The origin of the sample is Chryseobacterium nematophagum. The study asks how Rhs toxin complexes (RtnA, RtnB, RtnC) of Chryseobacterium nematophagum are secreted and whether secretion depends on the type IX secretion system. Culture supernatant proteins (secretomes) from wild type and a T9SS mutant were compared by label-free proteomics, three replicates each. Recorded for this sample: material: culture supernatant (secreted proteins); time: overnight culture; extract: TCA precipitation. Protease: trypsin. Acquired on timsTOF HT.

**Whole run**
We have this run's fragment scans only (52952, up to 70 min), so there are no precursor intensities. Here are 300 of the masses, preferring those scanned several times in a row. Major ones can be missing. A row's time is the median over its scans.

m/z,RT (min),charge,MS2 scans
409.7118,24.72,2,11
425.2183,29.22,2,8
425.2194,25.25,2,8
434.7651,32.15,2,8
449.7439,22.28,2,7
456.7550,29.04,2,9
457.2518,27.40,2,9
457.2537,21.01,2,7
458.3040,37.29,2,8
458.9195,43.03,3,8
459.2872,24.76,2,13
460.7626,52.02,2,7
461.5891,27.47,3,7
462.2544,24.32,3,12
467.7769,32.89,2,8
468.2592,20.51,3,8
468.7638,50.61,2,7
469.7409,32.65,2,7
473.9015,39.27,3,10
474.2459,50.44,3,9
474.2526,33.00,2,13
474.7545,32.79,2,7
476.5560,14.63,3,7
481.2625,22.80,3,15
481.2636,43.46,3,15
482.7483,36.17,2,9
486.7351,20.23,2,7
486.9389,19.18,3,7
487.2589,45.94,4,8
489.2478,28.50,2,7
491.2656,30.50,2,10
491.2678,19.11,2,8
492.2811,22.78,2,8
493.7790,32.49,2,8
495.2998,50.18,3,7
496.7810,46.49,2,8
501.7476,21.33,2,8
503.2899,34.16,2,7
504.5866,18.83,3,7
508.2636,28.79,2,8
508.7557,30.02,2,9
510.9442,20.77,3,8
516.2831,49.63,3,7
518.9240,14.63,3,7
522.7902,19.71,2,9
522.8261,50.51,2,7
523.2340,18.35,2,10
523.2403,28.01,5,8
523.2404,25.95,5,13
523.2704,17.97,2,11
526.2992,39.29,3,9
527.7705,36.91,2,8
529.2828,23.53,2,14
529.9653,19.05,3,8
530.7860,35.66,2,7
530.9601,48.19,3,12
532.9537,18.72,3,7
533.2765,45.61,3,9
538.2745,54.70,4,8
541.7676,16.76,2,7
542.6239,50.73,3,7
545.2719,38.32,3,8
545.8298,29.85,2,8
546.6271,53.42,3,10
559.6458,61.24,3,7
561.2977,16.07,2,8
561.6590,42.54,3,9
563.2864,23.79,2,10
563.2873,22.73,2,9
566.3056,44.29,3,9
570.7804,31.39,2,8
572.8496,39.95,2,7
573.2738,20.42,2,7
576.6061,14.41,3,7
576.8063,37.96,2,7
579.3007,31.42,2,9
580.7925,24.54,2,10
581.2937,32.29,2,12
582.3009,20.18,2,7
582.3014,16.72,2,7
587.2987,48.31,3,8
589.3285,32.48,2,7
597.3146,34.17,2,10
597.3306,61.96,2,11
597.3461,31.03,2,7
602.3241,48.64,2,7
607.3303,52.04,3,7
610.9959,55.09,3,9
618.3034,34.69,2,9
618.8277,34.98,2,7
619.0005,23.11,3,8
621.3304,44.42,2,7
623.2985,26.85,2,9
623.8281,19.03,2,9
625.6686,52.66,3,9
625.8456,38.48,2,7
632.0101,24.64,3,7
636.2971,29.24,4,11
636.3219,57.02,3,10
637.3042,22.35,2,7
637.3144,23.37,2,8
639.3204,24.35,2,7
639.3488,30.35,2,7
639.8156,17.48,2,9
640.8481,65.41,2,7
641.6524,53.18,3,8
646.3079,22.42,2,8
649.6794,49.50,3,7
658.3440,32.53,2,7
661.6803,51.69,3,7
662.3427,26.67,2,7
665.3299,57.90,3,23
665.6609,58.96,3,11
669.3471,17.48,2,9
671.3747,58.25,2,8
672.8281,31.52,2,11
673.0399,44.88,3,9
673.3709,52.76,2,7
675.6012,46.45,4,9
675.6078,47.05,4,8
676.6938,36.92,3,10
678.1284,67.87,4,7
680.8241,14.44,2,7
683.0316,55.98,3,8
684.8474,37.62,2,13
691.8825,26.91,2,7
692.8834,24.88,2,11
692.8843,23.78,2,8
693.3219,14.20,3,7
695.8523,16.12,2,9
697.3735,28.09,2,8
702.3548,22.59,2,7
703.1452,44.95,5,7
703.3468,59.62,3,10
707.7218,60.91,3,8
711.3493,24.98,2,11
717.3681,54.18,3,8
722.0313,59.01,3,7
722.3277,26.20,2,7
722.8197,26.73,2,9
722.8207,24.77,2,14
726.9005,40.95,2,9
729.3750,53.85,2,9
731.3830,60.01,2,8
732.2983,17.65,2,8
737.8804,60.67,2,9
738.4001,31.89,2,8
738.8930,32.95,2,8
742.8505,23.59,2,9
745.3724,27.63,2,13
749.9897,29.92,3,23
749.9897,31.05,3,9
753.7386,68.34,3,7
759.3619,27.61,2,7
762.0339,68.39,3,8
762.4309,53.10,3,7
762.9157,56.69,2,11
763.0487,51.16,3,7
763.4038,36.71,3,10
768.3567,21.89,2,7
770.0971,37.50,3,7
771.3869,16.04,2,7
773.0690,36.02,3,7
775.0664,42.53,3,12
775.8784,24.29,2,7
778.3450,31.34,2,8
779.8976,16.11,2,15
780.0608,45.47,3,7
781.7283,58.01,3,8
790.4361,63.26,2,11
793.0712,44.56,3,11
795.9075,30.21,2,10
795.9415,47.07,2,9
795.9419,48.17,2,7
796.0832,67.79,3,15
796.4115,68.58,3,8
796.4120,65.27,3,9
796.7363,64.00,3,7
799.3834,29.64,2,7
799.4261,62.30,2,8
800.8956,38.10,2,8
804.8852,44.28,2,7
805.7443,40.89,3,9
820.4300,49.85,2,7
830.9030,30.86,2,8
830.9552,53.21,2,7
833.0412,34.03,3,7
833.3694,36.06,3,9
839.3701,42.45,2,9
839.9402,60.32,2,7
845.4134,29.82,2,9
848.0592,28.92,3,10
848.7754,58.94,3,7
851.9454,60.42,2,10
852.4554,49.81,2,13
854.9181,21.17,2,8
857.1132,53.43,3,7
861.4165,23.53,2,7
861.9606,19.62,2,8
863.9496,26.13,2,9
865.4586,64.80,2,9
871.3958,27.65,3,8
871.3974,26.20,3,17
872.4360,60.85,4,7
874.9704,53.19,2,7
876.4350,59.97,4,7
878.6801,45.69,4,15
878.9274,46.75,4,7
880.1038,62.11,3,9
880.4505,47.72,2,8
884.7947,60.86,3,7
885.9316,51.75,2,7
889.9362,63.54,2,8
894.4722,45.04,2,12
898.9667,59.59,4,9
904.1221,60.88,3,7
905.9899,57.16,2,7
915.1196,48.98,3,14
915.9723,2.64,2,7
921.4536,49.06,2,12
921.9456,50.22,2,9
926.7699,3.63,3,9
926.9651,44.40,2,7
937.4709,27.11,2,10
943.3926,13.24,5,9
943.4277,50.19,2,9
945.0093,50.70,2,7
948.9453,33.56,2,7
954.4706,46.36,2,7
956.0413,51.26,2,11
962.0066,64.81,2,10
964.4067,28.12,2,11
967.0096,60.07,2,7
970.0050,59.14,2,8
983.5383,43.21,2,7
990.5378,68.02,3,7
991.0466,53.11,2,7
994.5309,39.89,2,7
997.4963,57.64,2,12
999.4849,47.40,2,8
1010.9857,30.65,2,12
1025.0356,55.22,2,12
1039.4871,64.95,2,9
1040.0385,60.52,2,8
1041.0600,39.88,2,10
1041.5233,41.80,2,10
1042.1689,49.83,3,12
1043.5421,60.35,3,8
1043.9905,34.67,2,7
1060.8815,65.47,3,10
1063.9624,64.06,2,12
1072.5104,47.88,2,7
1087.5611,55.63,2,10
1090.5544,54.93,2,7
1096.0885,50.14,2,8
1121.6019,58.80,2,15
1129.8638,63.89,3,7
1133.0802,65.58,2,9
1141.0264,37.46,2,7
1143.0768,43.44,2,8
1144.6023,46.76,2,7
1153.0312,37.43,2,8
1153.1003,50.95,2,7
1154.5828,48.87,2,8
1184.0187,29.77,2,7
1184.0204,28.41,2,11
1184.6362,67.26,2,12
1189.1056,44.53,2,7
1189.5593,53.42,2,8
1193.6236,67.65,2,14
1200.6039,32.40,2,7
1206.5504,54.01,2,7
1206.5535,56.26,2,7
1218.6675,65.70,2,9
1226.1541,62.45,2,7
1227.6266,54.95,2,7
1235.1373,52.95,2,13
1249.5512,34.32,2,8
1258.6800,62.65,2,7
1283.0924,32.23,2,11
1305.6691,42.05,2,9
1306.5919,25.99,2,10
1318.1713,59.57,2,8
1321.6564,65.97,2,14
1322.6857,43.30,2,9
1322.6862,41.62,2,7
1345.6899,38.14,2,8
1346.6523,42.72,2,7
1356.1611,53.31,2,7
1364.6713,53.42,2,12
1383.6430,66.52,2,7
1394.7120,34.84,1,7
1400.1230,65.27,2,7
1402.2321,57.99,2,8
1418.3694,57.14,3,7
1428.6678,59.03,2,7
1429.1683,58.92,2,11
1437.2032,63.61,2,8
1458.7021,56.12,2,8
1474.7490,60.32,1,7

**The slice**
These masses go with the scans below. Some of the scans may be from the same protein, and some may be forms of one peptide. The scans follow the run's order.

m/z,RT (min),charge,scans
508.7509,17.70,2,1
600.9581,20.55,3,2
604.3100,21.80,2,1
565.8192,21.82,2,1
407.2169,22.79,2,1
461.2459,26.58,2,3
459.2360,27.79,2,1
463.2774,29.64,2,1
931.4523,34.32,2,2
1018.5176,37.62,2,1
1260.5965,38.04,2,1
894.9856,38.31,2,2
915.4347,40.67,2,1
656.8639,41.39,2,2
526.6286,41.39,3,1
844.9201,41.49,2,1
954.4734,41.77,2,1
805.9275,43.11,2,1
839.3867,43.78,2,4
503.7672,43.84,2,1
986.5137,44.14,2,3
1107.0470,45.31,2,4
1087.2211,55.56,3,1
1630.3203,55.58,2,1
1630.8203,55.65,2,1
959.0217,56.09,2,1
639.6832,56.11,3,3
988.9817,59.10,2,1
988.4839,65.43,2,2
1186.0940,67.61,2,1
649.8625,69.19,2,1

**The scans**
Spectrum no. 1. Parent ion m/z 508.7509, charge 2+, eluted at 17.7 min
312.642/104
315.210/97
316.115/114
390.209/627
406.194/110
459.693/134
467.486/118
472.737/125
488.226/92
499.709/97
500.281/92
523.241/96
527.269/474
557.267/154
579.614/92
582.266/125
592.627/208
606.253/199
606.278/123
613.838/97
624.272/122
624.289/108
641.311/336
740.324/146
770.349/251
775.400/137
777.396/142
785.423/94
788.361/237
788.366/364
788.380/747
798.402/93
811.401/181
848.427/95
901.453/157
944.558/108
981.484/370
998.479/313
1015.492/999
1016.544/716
Annotated peaks: 312.642 y5-NH3^2 | 390.209 y3 | 527.269 y4 | 624.289 y5-NH3 | 641.311 y5 | 788.380 y6
Call: EVFNHTNR
Reliability: confident, 98%
From: 1,4-alpha-glucan branching protein (D1631_07755, A0A3M7TFG2)

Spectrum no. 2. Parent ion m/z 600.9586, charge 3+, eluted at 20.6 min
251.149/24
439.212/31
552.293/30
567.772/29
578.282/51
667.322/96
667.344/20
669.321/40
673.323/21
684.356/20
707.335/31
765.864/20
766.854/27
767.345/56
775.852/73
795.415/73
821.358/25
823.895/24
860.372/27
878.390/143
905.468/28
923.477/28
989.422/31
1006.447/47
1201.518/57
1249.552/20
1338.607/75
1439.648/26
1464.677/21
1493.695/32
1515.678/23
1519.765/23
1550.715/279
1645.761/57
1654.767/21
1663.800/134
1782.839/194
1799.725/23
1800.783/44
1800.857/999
Annotated peaks: 251.149 b2 | 439.212 b4 | 552.293 b5 | 567.772 y10^2 | 578.282 y5 | 667.322 b6 | 673.323 y12-NH3^2 | 766.854 y14-H2O^2 | 767.345 y14-NH3^2 | 775.852 y14^2 | 795.415 b7 | 821.358 y7 | 823.895 y15-NH3^2 | 860.372 y8-H2O | 878.390 y8 | 905.468 b8-H2O | 923.477 b8 | 989.422 y9-NH3 | 1006.447 y9 | 1249.552 y11 | 1338.607 b12 | 1439.648 b13 | 1493.695 y13 | 1550.715 y14 | 1645.761 y15-H2O | 1654.767 b15 | 1663.800 y15 | 1800.857 prec
Call: HLGMIDKQGNEDTQSK
Reliability: confident, 99%
From: SRPBCC domain-containing protein (D1632_12785, A0A3M7L8Y8)

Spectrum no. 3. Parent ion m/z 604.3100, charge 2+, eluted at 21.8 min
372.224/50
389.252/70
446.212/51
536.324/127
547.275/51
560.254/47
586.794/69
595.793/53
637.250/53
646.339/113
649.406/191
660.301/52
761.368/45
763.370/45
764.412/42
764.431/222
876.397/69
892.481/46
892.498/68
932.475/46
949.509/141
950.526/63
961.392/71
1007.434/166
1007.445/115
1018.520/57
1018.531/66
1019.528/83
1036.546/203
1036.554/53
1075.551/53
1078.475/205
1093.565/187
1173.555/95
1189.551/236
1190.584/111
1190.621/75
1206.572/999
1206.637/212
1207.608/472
Annotated peaks: 372.224 y3-NH3 | 389.252 y3 | 536.324 y4 | 547.275 y10^2 | 595.793 prec-NH3^2 | 649.406 y5 | 764.431 y6 | 892.481 y7 | 932.475 y8-NH3 | 949.509 y8 | 1018.531 y9-H2O | 1019.528 y9-NH3 | 1036.546 y9 | 1075.551 y10-H2O | 1093.565 y10 | 1207.608 prec
Call: NGSGQDLFNKK
Reliability: confident, 99%
From: Lipoprotein (D1632_01050, A0A3M7LEY9)
Looks chimeric with: KAMDDVEDGVK (2+), giving 646.339 y6 | 660.301 b6 | 761.368 y7 | 876.397 y8 | 961.392 b9 | 1007.434 y9 | 1078.475 y10

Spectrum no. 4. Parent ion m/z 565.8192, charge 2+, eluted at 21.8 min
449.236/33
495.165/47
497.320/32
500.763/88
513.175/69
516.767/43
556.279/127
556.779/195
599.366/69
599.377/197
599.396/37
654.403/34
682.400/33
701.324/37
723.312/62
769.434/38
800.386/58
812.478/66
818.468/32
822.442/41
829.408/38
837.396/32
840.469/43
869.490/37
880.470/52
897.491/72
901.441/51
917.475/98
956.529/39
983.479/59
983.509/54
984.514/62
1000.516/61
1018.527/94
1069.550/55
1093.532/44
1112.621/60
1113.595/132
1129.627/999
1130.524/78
Annotated peaks: 449.236 y5 | 497.320 b5 | 654.403 a7 | 682.400 b7 | 769.434 b8 | 812.478 a9 | 840.469 b9 | 869.490 a10 | 880.470 b10-NH3 | 897.491 b10 | 956.529 a11 | 984.514 b11
Call: RGLGLNASAGSK
Reliability: fairly confident, 90%
From: T9SS C-terminal target domain-containing protein (D1632_13320, A0A3M7L755)

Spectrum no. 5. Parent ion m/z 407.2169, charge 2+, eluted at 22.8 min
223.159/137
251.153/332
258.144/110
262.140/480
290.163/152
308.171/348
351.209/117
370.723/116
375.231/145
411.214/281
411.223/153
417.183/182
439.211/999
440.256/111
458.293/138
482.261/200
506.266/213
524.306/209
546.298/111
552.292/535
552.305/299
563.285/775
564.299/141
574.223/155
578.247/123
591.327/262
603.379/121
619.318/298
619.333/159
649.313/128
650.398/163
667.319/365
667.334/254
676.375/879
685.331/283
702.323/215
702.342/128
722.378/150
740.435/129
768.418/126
Compared with scan 2, the neutral mass is about 987.43 Da lighter. Shared peaks include that scan's b2, b4, b5 and b6. Shifted by that mass: scan 2's y13 to 506.266 (y4 here), y14 to 563.285 (y5 here), y15 to 676.375 (y6 here).
Annotated peaks: 223.159 a2 | 251.153 b2 | 262.140 y2 | 290.163 b3-H2O | 308.171 b3 | 411.214 a4 | 439.211 b4 | 506.266 y4 | 552.292 b5 | 563.285 y5 | 649.313 b6-H2O | 667.319 b6 | 676.375 y6
Call: HLGMIDK
Reliability: confident, 99%
From: SRPBCC domain-containing protein (D1632_12785, A0A3M7L8Y8)

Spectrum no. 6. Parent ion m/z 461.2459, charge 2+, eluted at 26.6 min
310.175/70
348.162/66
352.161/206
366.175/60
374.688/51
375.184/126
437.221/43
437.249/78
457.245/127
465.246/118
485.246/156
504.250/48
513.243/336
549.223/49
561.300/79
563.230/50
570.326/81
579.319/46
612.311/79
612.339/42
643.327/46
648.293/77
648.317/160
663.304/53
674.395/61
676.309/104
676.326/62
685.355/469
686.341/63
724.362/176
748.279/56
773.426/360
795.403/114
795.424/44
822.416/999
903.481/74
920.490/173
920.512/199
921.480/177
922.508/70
Annotated peaks: 310.175 y2 | 352.161 b3 | 366.175 internal-HDI | 437.249 a4 | 457.245 y3 | 465.246 b4 | 513.243 internal-HDIF | 570.326 y4 | 612.311 b5 | 685.355 y5 | 822.416 y6 | 921.480 prec
Call: VHDIFYK
Reliability: confident, 99%
From: T9SS C-terminal target domain-containing protein (D1632_13320, A0A3M7L755)

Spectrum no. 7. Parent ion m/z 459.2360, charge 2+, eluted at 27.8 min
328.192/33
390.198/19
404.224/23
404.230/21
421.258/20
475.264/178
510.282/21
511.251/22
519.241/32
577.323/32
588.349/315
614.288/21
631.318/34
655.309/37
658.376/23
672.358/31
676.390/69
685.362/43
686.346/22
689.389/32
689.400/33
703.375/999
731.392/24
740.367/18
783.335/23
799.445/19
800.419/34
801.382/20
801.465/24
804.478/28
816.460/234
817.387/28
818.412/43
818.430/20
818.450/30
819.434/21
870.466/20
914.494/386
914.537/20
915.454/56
Annotated peaks: none made
Call: no peptide assigned

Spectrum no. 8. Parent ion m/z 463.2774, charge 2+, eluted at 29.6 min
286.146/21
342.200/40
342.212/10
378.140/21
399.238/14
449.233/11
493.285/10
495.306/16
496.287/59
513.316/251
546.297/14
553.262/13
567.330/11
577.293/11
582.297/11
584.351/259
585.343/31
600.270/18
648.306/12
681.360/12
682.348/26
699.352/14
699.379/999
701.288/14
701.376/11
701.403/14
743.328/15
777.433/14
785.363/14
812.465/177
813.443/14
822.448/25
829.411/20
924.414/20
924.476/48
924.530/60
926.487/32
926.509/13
Annotated peaks: 342.200 b3 | 399.238 y3-NH3 | 495.306 y4-H2O | 496.287 y4-NH3 | 513.316 y4 | 567.330 y5-NH3 | 584.351 y5 | 682.348 y6-NH3 | 699.379 y6 | 812.465 y7
Call: IIDAPLQR
Reliability: confident, 99%
From: SRPBCC domain-containing protein (D1632_12785, A0A3M7L8Y8)

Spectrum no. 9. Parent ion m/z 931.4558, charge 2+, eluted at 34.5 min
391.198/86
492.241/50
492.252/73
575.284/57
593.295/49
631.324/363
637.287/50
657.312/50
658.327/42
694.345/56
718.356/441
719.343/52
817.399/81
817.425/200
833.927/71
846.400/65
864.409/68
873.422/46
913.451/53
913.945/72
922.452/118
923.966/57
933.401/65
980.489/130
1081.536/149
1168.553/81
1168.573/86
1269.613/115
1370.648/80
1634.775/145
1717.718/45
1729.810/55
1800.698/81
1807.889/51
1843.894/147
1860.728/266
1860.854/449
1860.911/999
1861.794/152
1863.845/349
Annotated peaks: 391.198 b3 | 492.241 b4 | 575.284 b5-H2O | 593.295 b5 | 631.324 y6 | 694.345 b6 | 718.356 y7 | 817.425 y8 | 864.409 b8-H2O | 922.452 prec-H2O^2 | 980.489 y9 | 1081.536 y10 | 1168.573 y11 | 1269.613 y12 | 1634.775 y15
Call: INYTTTSTYVSPGC(cam)GIK
Reliability: confident, 99%
From: Lipoprotein (D1632_17455, A0A3M7L5T9)

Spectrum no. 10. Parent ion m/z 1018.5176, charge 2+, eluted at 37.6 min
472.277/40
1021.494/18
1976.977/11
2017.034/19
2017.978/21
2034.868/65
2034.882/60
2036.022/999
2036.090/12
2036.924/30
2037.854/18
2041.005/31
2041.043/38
Annotated peaks: 472.277 y4 | 2036.022 prec
Call: KGYENLNSELLTSDPVEK
Reliability: tentative, 60%
From: Lipoprotein (D1632_17455, A0A3M7L5T9), if the peptide is right

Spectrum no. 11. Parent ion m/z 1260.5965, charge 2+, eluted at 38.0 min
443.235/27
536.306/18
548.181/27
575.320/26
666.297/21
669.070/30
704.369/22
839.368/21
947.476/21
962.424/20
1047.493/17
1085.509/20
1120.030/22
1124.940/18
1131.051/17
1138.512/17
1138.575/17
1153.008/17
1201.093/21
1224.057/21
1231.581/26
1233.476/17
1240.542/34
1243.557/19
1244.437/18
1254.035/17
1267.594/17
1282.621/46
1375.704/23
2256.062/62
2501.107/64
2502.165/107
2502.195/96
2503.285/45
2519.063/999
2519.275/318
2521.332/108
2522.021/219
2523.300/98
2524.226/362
Annotated peaks: 575.320 y5 | 704.369 y6 | 839.368 b8-H2O | 947.476 y17-H2O^2 | 1047.493 y19-H2O^2 | 1120.030 y21-NH3^2 | 1240.542 b12-H2O | 1375.704 y12 | 2256.062 y21
Call: TYSGEATFNSSLSQTEIENSQVK
Reliability: tentative, 60%
From: Lipopolysaccharide-assembly (D1632_01320, A0A3M7LD26), if the peptide is right

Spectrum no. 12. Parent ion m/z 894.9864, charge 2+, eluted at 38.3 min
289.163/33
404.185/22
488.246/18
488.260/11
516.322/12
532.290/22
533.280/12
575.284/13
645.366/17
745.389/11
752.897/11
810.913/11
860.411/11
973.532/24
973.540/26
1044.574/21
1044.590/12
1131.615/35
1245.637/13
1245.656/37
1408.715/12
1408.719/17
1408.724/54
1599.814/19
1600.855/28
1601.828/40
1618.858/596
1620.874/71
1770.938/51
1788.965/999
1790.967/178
Annotated peaks: 289.163 y2 | 404.185 y3 | 532.290 y4 | 575.284 internal-PIYNS | 645.366 y5 | 745.389 b7 | 752.897 y14-NH3^2 | 973.540 y9 | 1044.574 y10 | 1131.615 y11 | 1245.656 y12 | 1408.719 y13 | 1600.855 y15-H2O | 1601.828 y15-NH3 | 1618.858 y15 | 1788.965 prec
Call: GIPIYNSAGSALIKDNR
Reliability: confident, 99%
From: T9SS C-terminal target domain-containing protein (D1632_13320, A0A3M7L755)

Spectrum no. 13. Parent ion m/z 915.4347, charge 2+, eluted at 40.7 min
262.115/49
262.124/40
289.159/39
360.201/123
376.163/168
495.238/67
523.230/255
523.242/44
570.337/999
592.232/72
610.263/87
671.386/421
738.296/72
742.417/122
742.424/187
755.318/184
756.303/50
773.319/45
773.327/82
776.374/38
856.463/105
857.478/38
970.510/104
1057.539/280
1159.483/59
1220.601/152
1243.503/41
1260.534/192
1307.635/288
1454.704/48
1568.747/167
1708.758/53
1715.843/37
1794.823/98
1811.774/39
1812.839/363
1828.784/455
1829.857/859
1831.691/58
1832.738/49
Annotated peaks: 289.159 y2 | 360.201 y3 | 376.163 b3 | 495.238 a4 | 523.230 b4 | 570.337 y5 | 610.263 b5 | 671.386 y6 | 742.424 y7 | 755.318 b6-H2O | 756.303 b6-NH3 | 773.327 b6 | 776.374 y14-NH3^2 | 856.463 y8 | 970.510 y9 | 1057.539 y10 | 1159.483 b10 | 1220.601 y11 | 1243.503 b11-NH3 | 1260.534 b11 | 1307.635 y12 | 1454.704 y13 | 1568.747 y14 | 1829.857 prec
Call: NFNFSYSNNATPLANR
Reliability: confident, 99%
From: T9SS C-terminal target domain-containing protein (D1632_13320, A0A3M7L755)

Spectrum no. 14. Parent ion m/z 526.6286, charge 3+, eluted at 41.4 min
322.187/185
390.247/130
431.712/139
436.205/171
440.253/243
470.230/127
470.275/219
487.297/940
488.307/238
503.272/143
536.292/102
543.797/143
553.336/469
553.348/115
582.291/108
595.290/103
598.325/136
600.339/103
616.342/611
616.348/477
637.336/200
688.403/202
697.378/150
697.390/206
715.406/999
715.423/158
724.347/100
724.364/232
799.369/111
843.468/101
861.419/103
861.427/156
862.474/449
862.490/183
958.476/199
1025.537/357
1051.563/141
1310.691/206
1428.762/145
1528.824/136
Annotated peaks: none made
Call: none found

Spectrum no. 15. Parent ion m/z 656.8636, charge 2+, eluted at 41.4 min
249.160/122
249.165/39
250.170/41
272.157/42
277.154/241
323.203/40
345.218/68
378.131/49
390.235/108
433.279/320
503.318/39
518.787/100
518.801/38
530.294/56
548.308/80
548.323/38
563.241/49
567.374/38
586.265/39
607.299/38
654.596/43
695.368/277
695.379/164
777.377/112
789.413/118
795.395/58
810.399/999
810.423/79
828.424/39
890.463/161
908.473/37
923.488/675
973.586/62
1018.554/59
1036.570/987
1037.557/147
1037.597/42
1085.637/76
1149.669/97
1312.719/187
Annotated peaks: 249.160 a2 | 277.154 b2 | 378.131 internal-DFD | 390.235 b3 | 433.279 y4 | 503.318 b4 | 518.787 y9^2 | 530.294 y5-H2O | 548.308 y5 | 695.368 y6 | 810.399 y7 | 923.488 y8 | 1018.554 y9-H2O | 1036.570 y9 | 1149.669 y10 | 1312.719 prec
Call: YILIDFDGKTK
Reliability: confident, 99%
From: SRPBCC domain-containing protein (D1632_12785, A0A3M7L8Y8)

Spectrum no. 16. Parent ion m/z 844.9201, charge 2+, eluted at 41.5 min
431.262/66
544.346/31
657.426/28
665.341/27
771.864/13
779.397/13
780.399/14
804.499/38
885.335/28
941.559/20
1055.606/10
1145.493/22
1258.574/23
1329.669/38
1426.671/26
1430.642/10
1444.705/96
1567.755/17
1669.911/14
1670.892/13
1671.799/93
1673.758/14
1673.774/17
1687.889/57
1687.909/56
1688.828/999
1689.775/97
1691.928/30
Annotated peaks: 431.262 y4 | 544.346 y5 | 657.426 y6 | 665.341 y11^2 | 771.864 b13^2 | 779.397 y13^2 | 804.499 y7 | 885.335 b7 | 941.559 y8 | 1055.606 y9 | 1145.493 b9 | 1258.574 b10 | 1329.669 y11 | 1444.705 y12 | 1688.828 prec
Call: MLDC(cam)NNHFLIGNLK
Reliability: confident, 99%
From: Ecotin (D1632_08675, A0A3M7LAA9)

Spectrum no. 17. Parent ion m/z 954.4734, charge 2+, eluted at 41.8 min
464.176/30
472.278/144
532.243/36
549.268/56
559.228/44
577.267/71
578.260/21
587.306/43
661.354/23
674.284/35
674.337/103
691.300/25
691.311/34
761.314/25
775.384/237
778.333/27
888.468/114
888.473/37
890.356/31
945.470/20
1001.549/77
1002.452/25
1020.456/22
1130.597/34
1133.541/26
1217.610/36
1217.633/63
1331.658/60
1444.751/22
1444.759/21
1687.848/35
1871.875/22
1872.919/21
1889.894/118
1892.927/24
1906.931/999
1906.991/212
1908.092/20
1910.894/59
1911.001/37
Annotated peaks: 464.176 b4 | 472.278 y4 | 549.268 a5 | 577.267 b5 | 587.306 y5 | 674.284 b6-NH3 | 674.337 y6 | 691.300 b6 | 761.314 b7-NH3 | 775.384 y7 | 778.333 b7 | 888.468 y8 | 890.356 b8-NH3 | 945.470 prec-H2O^2 | 1001.549 y9 | 1002.452 b9-H2O | 1020.456 b9 | 1130.597 y10 | 1133.541 b10 | 1217.633 y11 | 1331.658 y12 | 1444.751 y13 | 1687.848 y15
Call: GYENLNSELLTSDPVEK
Reliability: confident, 99%
From: Lipoprotein (D1632_17455, A0A3M7L5T9)

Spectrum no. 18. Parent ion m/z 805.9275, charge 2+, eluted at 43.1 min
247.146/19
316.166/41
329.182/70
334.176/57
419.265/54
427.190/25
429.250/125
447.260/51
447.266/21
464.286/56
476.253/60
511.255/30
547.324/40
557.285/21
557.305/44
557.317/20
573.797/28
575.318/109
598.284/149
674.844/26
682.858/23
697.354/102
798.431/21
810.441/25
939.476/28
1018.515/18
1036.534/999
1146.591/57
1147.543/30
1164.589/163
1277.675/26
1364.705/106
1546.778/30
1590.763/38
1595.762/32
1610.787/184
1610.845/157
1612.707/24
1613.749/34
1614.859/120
Annotated peaks: 247.146 b2 | 316.166 b3-H2O | 329.182 internal-SLQ | 334.176 b3 | 419.265 a4 | 429.250 b4-H2O | 447.260 b4 | 511.255 y4 | 547.324 a5 | 557.305 b5-H2O | 573.797 y10-H2O^2 | 575.318 b5 | 598.284 y5 | 682.858 y12^2 | 697.354 y6 | 810.441 y7 | 939.476 y8 | 1018.515 y9-H2O | 1036.534 y9 | 1146.591 y10-H2O | 1164.589 y10 | 1277.675 y11 | 1364.705 y12 | 1610.845 prec
Call: FVSLQPEIVSYNSK
Reliability: confident, 99%
From: Ecotin (D1632_08675, A0A3M7LAA9)

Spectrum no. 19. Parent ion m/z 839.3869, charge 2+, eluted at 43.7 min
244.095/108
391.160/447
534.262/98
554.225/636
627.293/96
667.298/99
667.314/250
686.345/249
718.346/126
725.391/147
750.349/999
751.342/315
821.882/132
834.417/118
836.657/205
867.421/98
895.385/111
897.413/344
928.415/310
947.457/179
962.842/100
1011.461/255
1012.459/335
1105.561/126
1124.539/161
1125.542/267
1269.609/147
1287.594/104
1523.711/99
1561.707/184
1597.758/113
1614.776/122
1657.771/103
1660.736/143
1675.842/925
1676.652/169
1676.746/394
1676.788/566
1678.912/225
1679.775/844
Annotated peaks: 244.095 b2 | 391.160 b3 | 554.225 b4 | 667.314 b5 | 686.345 y7-CH4SO | 750.349 y7 | 897.413 y8 | 928.415 b7 | 947.457 y9-CH4SO | 1011.461 y9 | 1124.539 y10 | 1269.609 y11-H2O | 1287.594 y11
Call: NEFYINFPSNTM(ox)GK
Reliability: fairly confident, 90%
From: T9SS C-terminal target domain-containing protein (D1632_13320, A0A3M7L755)

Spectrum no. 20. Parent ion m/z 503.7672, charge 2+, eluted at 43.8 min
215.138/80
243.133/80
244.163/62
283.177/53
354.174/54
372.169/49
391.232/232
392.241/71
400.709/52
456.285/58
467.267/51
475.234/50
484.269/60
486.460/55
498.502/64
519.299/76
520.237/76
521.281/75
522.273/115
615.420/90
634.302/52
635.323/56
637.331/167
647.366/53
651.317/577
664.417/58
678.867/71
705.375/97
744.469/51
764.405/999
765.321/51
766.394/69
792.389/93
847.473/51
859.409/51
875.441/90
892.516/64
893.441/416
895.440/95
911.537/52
Annotated peaks: 215.138 a2 | 243.133 b2 | 244.163 y2 | 391.232 y3 | 522.273 y4 | 651.317 y5 | 764.405 y6 | 875.441 y7-H2O | 893.441 y7
Call: LEIEMFPK
Reliability: confident, 99%
From: Ecotin (D1632_08675, A0A3M7LAA9)

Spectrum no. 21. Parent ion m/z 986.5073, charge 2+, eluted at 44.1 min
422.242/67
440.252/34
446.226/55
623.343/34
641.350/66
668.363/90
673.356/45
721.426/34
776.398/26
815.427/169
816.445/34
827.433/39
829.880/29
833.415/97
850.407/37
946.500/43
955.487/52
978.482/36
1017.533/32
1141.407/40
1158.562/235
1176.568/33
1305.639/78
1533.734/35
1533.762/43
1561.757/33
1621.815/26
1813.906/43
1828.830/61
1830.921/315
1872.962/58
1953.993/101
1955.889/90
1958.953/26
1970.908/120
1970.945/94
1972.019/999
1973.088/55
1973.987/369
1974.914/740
Annotated peaks: 623.343 b6-H2O | 641.350 b6 | 776.398 y7 | 827.433 b7 | 833.415 y8 | 946.500 y9 | 955.487 b8 | 1017.533 y10 | 1561.757 y14 | 1621.815 b15-H2O | 1872.962 y17 | 1972.019 prec
Call: VPTITEWQALGNNNTVSK
Reliability: fairly confident, 90%
From: Uncharacterized protein (D1632_12225, A0A3M7L8N8)

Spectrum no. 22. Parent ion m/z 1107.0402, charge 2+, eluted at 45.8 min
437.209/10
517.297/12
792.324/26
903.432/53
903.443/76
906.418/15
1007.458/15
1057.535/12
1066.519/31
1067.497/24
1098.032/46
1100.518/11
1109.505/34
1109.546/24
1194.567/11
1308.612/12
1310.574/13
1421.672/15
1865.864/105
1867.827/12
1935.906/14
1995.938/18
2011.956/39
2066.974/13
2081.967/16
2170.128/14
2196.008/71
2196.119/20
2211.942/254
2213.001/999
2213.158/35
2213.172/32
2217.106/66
Annotated peaks: none made
Call: not identified
Some peaks fit a peptide that may have been co-isolated: AEFPESMLNQYPEESINSK (2+), giving 792.324 b7 | 903.443 y8 | 1194.567 y10 | 1308.612 y11 | 1310.574 b11 | 1865.864 y16

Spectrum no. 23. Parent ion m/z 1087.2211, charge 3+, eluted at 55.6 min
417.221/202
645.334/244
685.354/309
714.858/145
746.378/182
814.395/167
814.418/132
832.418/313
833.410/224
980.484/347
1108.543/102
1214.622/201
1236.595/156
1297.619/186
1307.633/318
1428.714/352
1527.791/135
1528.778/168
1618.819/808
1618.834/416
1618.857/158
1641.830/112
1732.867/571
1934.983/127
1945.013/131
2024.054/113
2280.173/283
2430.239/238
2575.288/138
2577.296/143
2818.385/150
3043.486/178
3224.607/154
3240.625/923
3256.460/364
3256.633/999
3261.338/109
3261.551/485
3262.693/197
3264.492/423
Annotated peaks: 417.221 y3 | 645.334 y5 | 685.354 b6 | 746.378 y6 | 814.418 b7-H2O | 832.418 b7 | 833.410 y7 | 980.484 y8 | 1108.543 y9 | 1214.622 y22^2 | 1236.595 y10 | 1297.619 b12-H2O | 1307.633 y11 | 1428.714 b13 | 1527.791 b14 | 1618.819 y14 | 1641.830 b15 | 1732.867 y15 | 1934.983 b18-H2O | 1945.013 y17 | 2024.054 b19 | 2280.173 b21 | 2575.288 y23 | 2818.385 y25
Call: TVQINEFPNNSALVNPTLAQQFSTDIQNR
Reliability: confident, 99%
From: Lipopolysaccharide-assembly (D1632_01320, A0A3M7LD26)

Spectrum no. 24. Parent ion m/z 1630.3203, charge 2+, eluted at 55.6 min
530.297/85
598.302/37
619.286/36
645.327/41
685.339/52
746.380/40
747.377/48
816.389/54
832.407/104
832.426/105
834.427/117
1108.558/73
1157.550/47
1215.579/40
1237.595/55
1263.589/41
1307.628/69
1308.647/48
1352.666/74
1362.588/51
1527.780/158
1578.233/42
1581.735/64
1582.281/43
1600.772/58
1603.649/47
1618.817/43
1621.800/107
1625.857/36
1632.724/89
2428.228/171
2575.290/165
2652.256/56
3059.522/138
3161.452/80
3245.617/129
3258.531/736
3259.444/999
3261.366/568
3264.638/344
Same neutral mass as scan 23, in a different charge state and at about the same time. The peaks in common include scan 23's b7, b14, y5, y6, y9, y11, y14 and y23.
Annotated peaks: 530.297 y4 | 645.327 y5 | 685.339 b6 | 746.380 y6 | 816.389 y7-NH3 | 832.426 b7 | 1108.558 y9 | 1157.550 b10 | 1307.628 y11 | 1352.666 y24^2 | 1527.780 b14 | 1618.817 y14 | 1621.800 prec-NH3^2 | 2428.228 y22 | 2575.290 y23 | 3059.522 y27
Call: TVQINEFPNNSALVNPTLAQQFSTDIQNR
Reliability: fairly confident, 90%
From: Lipopolysaccharide-assembly (D1632_01320, A0A3M7LD26)

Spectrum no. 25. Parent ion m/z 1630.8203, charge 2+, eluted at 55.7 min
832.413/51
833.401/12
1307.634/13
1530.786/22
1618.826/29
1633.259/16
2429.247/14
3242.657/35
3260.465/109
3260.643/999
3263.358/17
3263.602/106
Annotated peaks: 832.413 b7 | 833.401 y7 | 1307.634 y11 | 1618.826 y14 | 2429.247 y22
Call: TVQINEFPN(deam)NSALVNPTLAQQFSTDIQNR
Reliability: doubtful, 20%
Could also be: TVQINEFPNN(deam)SALVNPTLAQQFSTDIQNR, doubtful, 15%; TVQINEFPNNSALVNPTLAQQFSTDIQNR at M+1, doubtful, 15%; TVQINEFPNNSALVN(deam)PTLAQQFSTDIQNR, doubtful, 5%
From: Lipopolysaccharide-assembly (D1632_01320, A0A3M7LD26), if the peptide is right

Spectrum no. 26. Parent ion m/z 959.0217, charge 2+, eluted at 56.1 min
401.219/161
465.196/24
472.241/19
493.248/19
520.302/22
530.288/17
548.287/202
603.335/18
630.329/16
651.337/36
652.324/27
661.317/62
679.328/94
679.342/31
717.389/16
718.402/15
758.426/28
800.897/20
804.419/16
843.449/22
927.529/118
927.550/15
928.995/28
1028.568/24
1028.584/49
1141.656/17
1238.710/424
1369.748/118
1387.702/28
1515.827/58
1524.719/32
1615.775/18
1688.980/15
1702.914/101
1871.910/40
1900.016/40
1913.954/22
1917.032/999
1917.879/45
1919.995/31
Annotated peaks: 401.219 b3 | 465.196 internal-WFM | 548.287 b4 | 661.317 b5-H2O | 679.328 b5 | 717.389 y6 | 843.449 y14-NH3^2 | 927.529 y8 | 1028.568 y9 | 1141.656 y10 | 1238.710 y11 | 1369.748 y12 | 1702.914 y14 | 1917.032 prec
Call: TLWFMPITPIAQENKK
Reliability: confident, 99%
From: 1,4-alpha-glucan branching protein (D1631_07755, A0A3M7TFG2)

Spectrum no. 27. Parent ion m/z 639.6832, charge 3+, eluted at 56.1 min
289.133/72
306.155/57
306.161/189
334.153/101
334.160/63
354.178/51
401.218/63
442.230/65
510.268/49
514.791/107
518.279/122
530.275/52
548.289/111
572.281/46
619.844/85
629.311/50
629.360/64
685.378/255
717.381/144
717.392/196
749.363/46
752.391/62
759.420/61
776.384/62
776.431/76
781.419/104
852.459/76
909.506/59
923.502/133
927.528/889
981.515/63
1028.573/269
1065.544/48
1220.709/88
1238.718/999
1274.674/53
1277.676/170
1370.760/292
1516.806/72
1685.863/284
The same neutral mass as scan 26, in a different charge state and at about the same time. Shared peaks include that scan's b3, b4, y6, y8, y9 and y11.
Annotated peaks: 306.161 internal-WF-CO | 334.153 internal-WF | 401.218 b3 | 442.230 internal-IAQE | 514.791 y9^2 | 530.275 b4-H2O | 548.289 b4 | 685.378 y12^2 | 717.392 y6 | 776.384 b6 | 909.506 y8-H2O | 927.528 y8 | 1028.573 y9 | 1220.709 y11-H2O | 1238.718 y11 | 1516.806 y13 | 1685.863 y14-NH3
Call: TLWFMPITPIAQENKK
Reliability: fairly confident, 90%
From: 1,4-alpha-glucan branching protein (D1631_07755, A0A3M7TFG2)

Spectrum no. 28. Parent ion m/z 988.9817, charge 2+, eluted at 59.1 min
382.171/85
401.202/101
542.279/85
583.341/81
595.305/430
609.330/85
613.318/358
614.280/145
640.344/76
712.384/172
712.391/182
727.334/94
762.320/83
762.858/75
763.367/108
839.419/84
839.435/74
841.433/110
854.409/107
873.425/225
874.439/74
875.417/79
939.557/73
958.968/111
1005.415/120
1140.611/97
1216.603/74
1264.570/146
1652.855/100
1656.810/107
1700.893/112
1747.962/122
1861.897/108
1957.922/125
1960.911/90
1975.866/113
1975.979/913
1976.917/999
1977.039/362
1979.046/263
Annotated peaks: none made
Call: unidentified

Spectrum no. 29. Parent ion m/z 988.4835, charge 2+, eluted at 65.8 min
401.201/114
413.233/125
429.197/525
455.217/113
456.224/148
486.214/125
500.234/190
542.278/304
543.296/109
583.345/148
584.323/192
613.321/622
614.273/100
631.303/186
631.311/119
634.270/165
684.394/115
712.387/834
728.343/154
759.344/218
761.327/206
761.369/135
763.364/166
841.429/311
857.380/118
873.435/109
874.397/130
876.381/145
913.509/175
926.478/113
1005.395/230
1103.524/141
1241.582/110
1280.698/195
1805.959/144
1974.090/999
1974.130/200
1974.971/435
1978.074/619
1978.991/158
Annotated peaks: none made
Call: not identified

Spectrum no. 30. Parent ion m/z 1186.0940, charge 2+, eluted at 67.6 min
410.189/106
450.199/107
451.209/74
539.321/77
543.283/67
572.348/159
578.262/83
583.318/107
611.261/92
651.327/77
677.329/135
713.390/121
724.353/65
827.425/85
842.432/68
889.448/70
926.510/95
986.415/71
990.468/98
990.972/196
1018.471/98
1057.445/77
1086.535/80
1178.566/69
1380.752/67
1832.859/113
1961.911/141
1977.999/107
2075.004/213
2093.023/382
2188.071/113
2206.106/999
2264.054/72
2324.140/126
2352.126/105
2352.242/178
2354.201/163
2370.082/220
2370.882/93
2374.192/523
Annotated peaks: 539.321 y4 | 889.448 b8 | 990.468 b17^2 | 990.972 b17^2 iso1 | 1018.471 b9 | 1832.859 b16 | 1961.911 b17-H2O | 2075.004 b18-H2O | 2093.023 b18 | 2188.071 b19-H2O | 2206.106 b19
Call: LESGQNFIENEDKTNLFLLF
Reliability: fairly confident, 90%
From: Lipoprotein (D1632_17455, A0A3M7L5T9)

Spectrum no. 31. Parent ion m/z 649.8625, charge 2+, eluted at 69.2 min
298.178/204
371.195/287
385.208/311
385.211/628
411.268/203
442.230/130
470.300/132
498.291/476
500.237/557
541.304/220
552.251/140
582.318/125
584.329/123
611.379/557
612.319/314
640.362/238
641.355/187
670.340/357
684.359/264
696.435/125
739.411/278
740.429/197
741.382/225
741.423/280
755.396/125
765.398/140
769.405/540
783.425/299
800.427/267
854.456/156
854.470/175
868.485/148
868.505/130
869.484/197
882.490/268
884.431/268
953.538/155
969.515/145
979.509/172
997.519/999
Annotated peaks: 371.195 internal-LEQ | 385.208 b4 | 442.230 internal-QELA | 470.300 a5 | 498.291 b5 | 500.237 internal-LEQE | 541.304 y5-H2O | 611.379 b6 | 641.355 prec-NH3^2 | 670.340 y6-H2O | 740.429 b7 | 783.425 y7-H2O | 868.485 b8 | 953.538 y9-H2O | 979.509 b9-H2O | 997.519 b9
Call: DIVGILEQELAV
Reliability: confident, 99%
From: Acyl carrier protein (D1632_10295, A0A3M7LB32)

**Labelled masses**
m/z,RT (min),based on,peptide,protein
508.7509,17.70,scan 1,EVFNHTNR,"1,4-alpha-glucan branching protein (A0A3M7TFG2)"
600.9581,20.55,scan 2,HLGMIDKQGNEDTQSK,SRPBCC domain-containing protein (A0A3M7L8Y8)
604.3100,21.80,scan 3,NGSGQDLFNKK,Lipoprotein (A0A3M7LEY9)
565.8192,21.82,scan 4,RGLGLNASAGSK,T9SS C-terminal target domain-containing protein (A0A3M7L755)
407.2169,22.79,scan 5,HLGMIDK,SRPBCC domain-containing protein (A0A3M7L8Y8)
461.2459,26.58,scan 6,VHDIFYK,T9SS C-terminal target domain-containing protein (A0A3M7L755)
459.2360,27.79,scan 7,not assigned,-
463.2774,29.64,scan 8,IIDAPLQR,SRPBCC domain-containing protein (A0A3M7L8Y8)
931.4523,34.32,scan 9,INYTTTSTYVSPGC(cam)GIK,Lipoprotein (A0A3M7L5T9)
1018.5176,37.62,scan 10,KGYENLNSELLTSDPVEK (uncertain),"Lipoprotein (A0A3M7L5T9), if the peptide is right"
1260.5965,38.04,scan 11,TYSGEATFNSSLSQTEIENSQVK (uncertain),"Lipopolysaccharide-assembly (A0A3M7LD26), if the peptide is right"
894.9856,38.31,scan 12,GIPIYNSAGSALIKDNR,T9SS C-terminal target domain-containing protein (A0A3M7L755)
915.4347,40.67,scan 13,NFNFSYSNNATPLANR,T9SS C-terminal target domain-containing protein (A0A3M7L755)
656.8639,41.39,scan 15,YILIDFDGKTK,SRPBCC domain-containing protein (A0A3M7L8Y8)
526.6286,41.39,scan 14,not assigned,-
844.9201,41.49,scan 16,MLDC(cam)NNHFLIGNLK,Ecotin (A0A3M7LAA9)
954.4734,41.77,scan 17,GYENLNSELLTSDPVEK,Lipoprotein (A0A3M7L5T9)
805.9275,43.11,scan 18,FVSLQPEIVSYNSK,Ecotin (A0A3M7LAA9)
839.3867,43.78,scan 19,NEFYINFPSNTM(ox)GK,T9SS C-terminal target domain-containing protein (A0A3M7L755)
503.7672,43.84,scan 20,LEIEMFPK,Ecotin (A0A3M7LAA9)
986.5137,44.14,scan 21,VPTITEWQALGNNNTVSK,Uncharacterized protein (A0A3M7L8N8)
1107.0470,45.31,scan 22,not assigned,-
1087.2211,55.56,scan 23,TVQINEFPNNSALVNPTLAQQFSTDIQNR,Lipopolysaccharide-assembly (A0A3M7LD26)
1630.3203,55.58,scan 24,TVQINEFPNNSALVNPTLAQQFSTDIQNR,Lipopolysaccharide-assembly (A0A3M7LD26)
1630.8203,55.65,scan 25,TVQINEFPN(deam)NSALVNPTLAQQFSTDIQNR (only a guess),"Lipopolysaccharide-assembly (A0A3M7LD26), if the peptide is right"
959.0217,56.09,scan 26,TLWFMPITPIAQENKK,"1,4-alpha-glucan branching protein (A0A3M7TFG2)"
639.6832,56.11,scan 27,TLWFMPITPIAQENKK,"1,4-alpha-glucan branching protein (A0A3M7TFG2)"
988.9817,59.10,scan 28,not assigned,-
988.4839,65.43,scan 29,not assigned,-
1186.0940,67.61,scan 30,LESGQNFIENEDKTNLFLLF,Lipoprotein (A0A3M7L5T9)
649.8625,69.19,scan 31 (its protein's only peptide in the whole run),DIVGILEQELAV,Acyl carrier protein (A0A3M7LB32) (rests on one peptide)

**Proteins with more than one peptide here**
- Scans 1, 26 and 27: 2 peptides of 1,4-alpha-glucan branching protein (D1631_07755, A0A3M7TFG2). These scans cover residues 69-84 and 421-428 of its 448 residues.
- Scans 2, 5, 8 and 15: 4 peptides of SRPBCC domain-containing protein (D1632_12785, A0A3M7L8Y8). These scans cover residues 9-16, 77-92 and 104-114 of its 147 residues.
- Scans 4, 6, 12, 13 and 19: 5 peptides of T9SS C-terminal target domain-containing protein (D1632_13320, A0A3M7L755). These scans cover residues 74-90, 308-323, 337-343, 744-755 and 797-810 of its 866 residues.
- Scans 9, 17 and 30: 3 peptides of Lipoprotein (D1632_17455, A0A3M7L5T9). These scans cover residues 104-120 and 122-158 of its 158 residues. Scan 10 may belong here too.
- Scans 16, 18 and 20: 3 peptides of Ecotin (D1632_08675, A0A3M7LAA9). These scans cover residues 31-38, 70-83 and 119-132 of its 162 residues.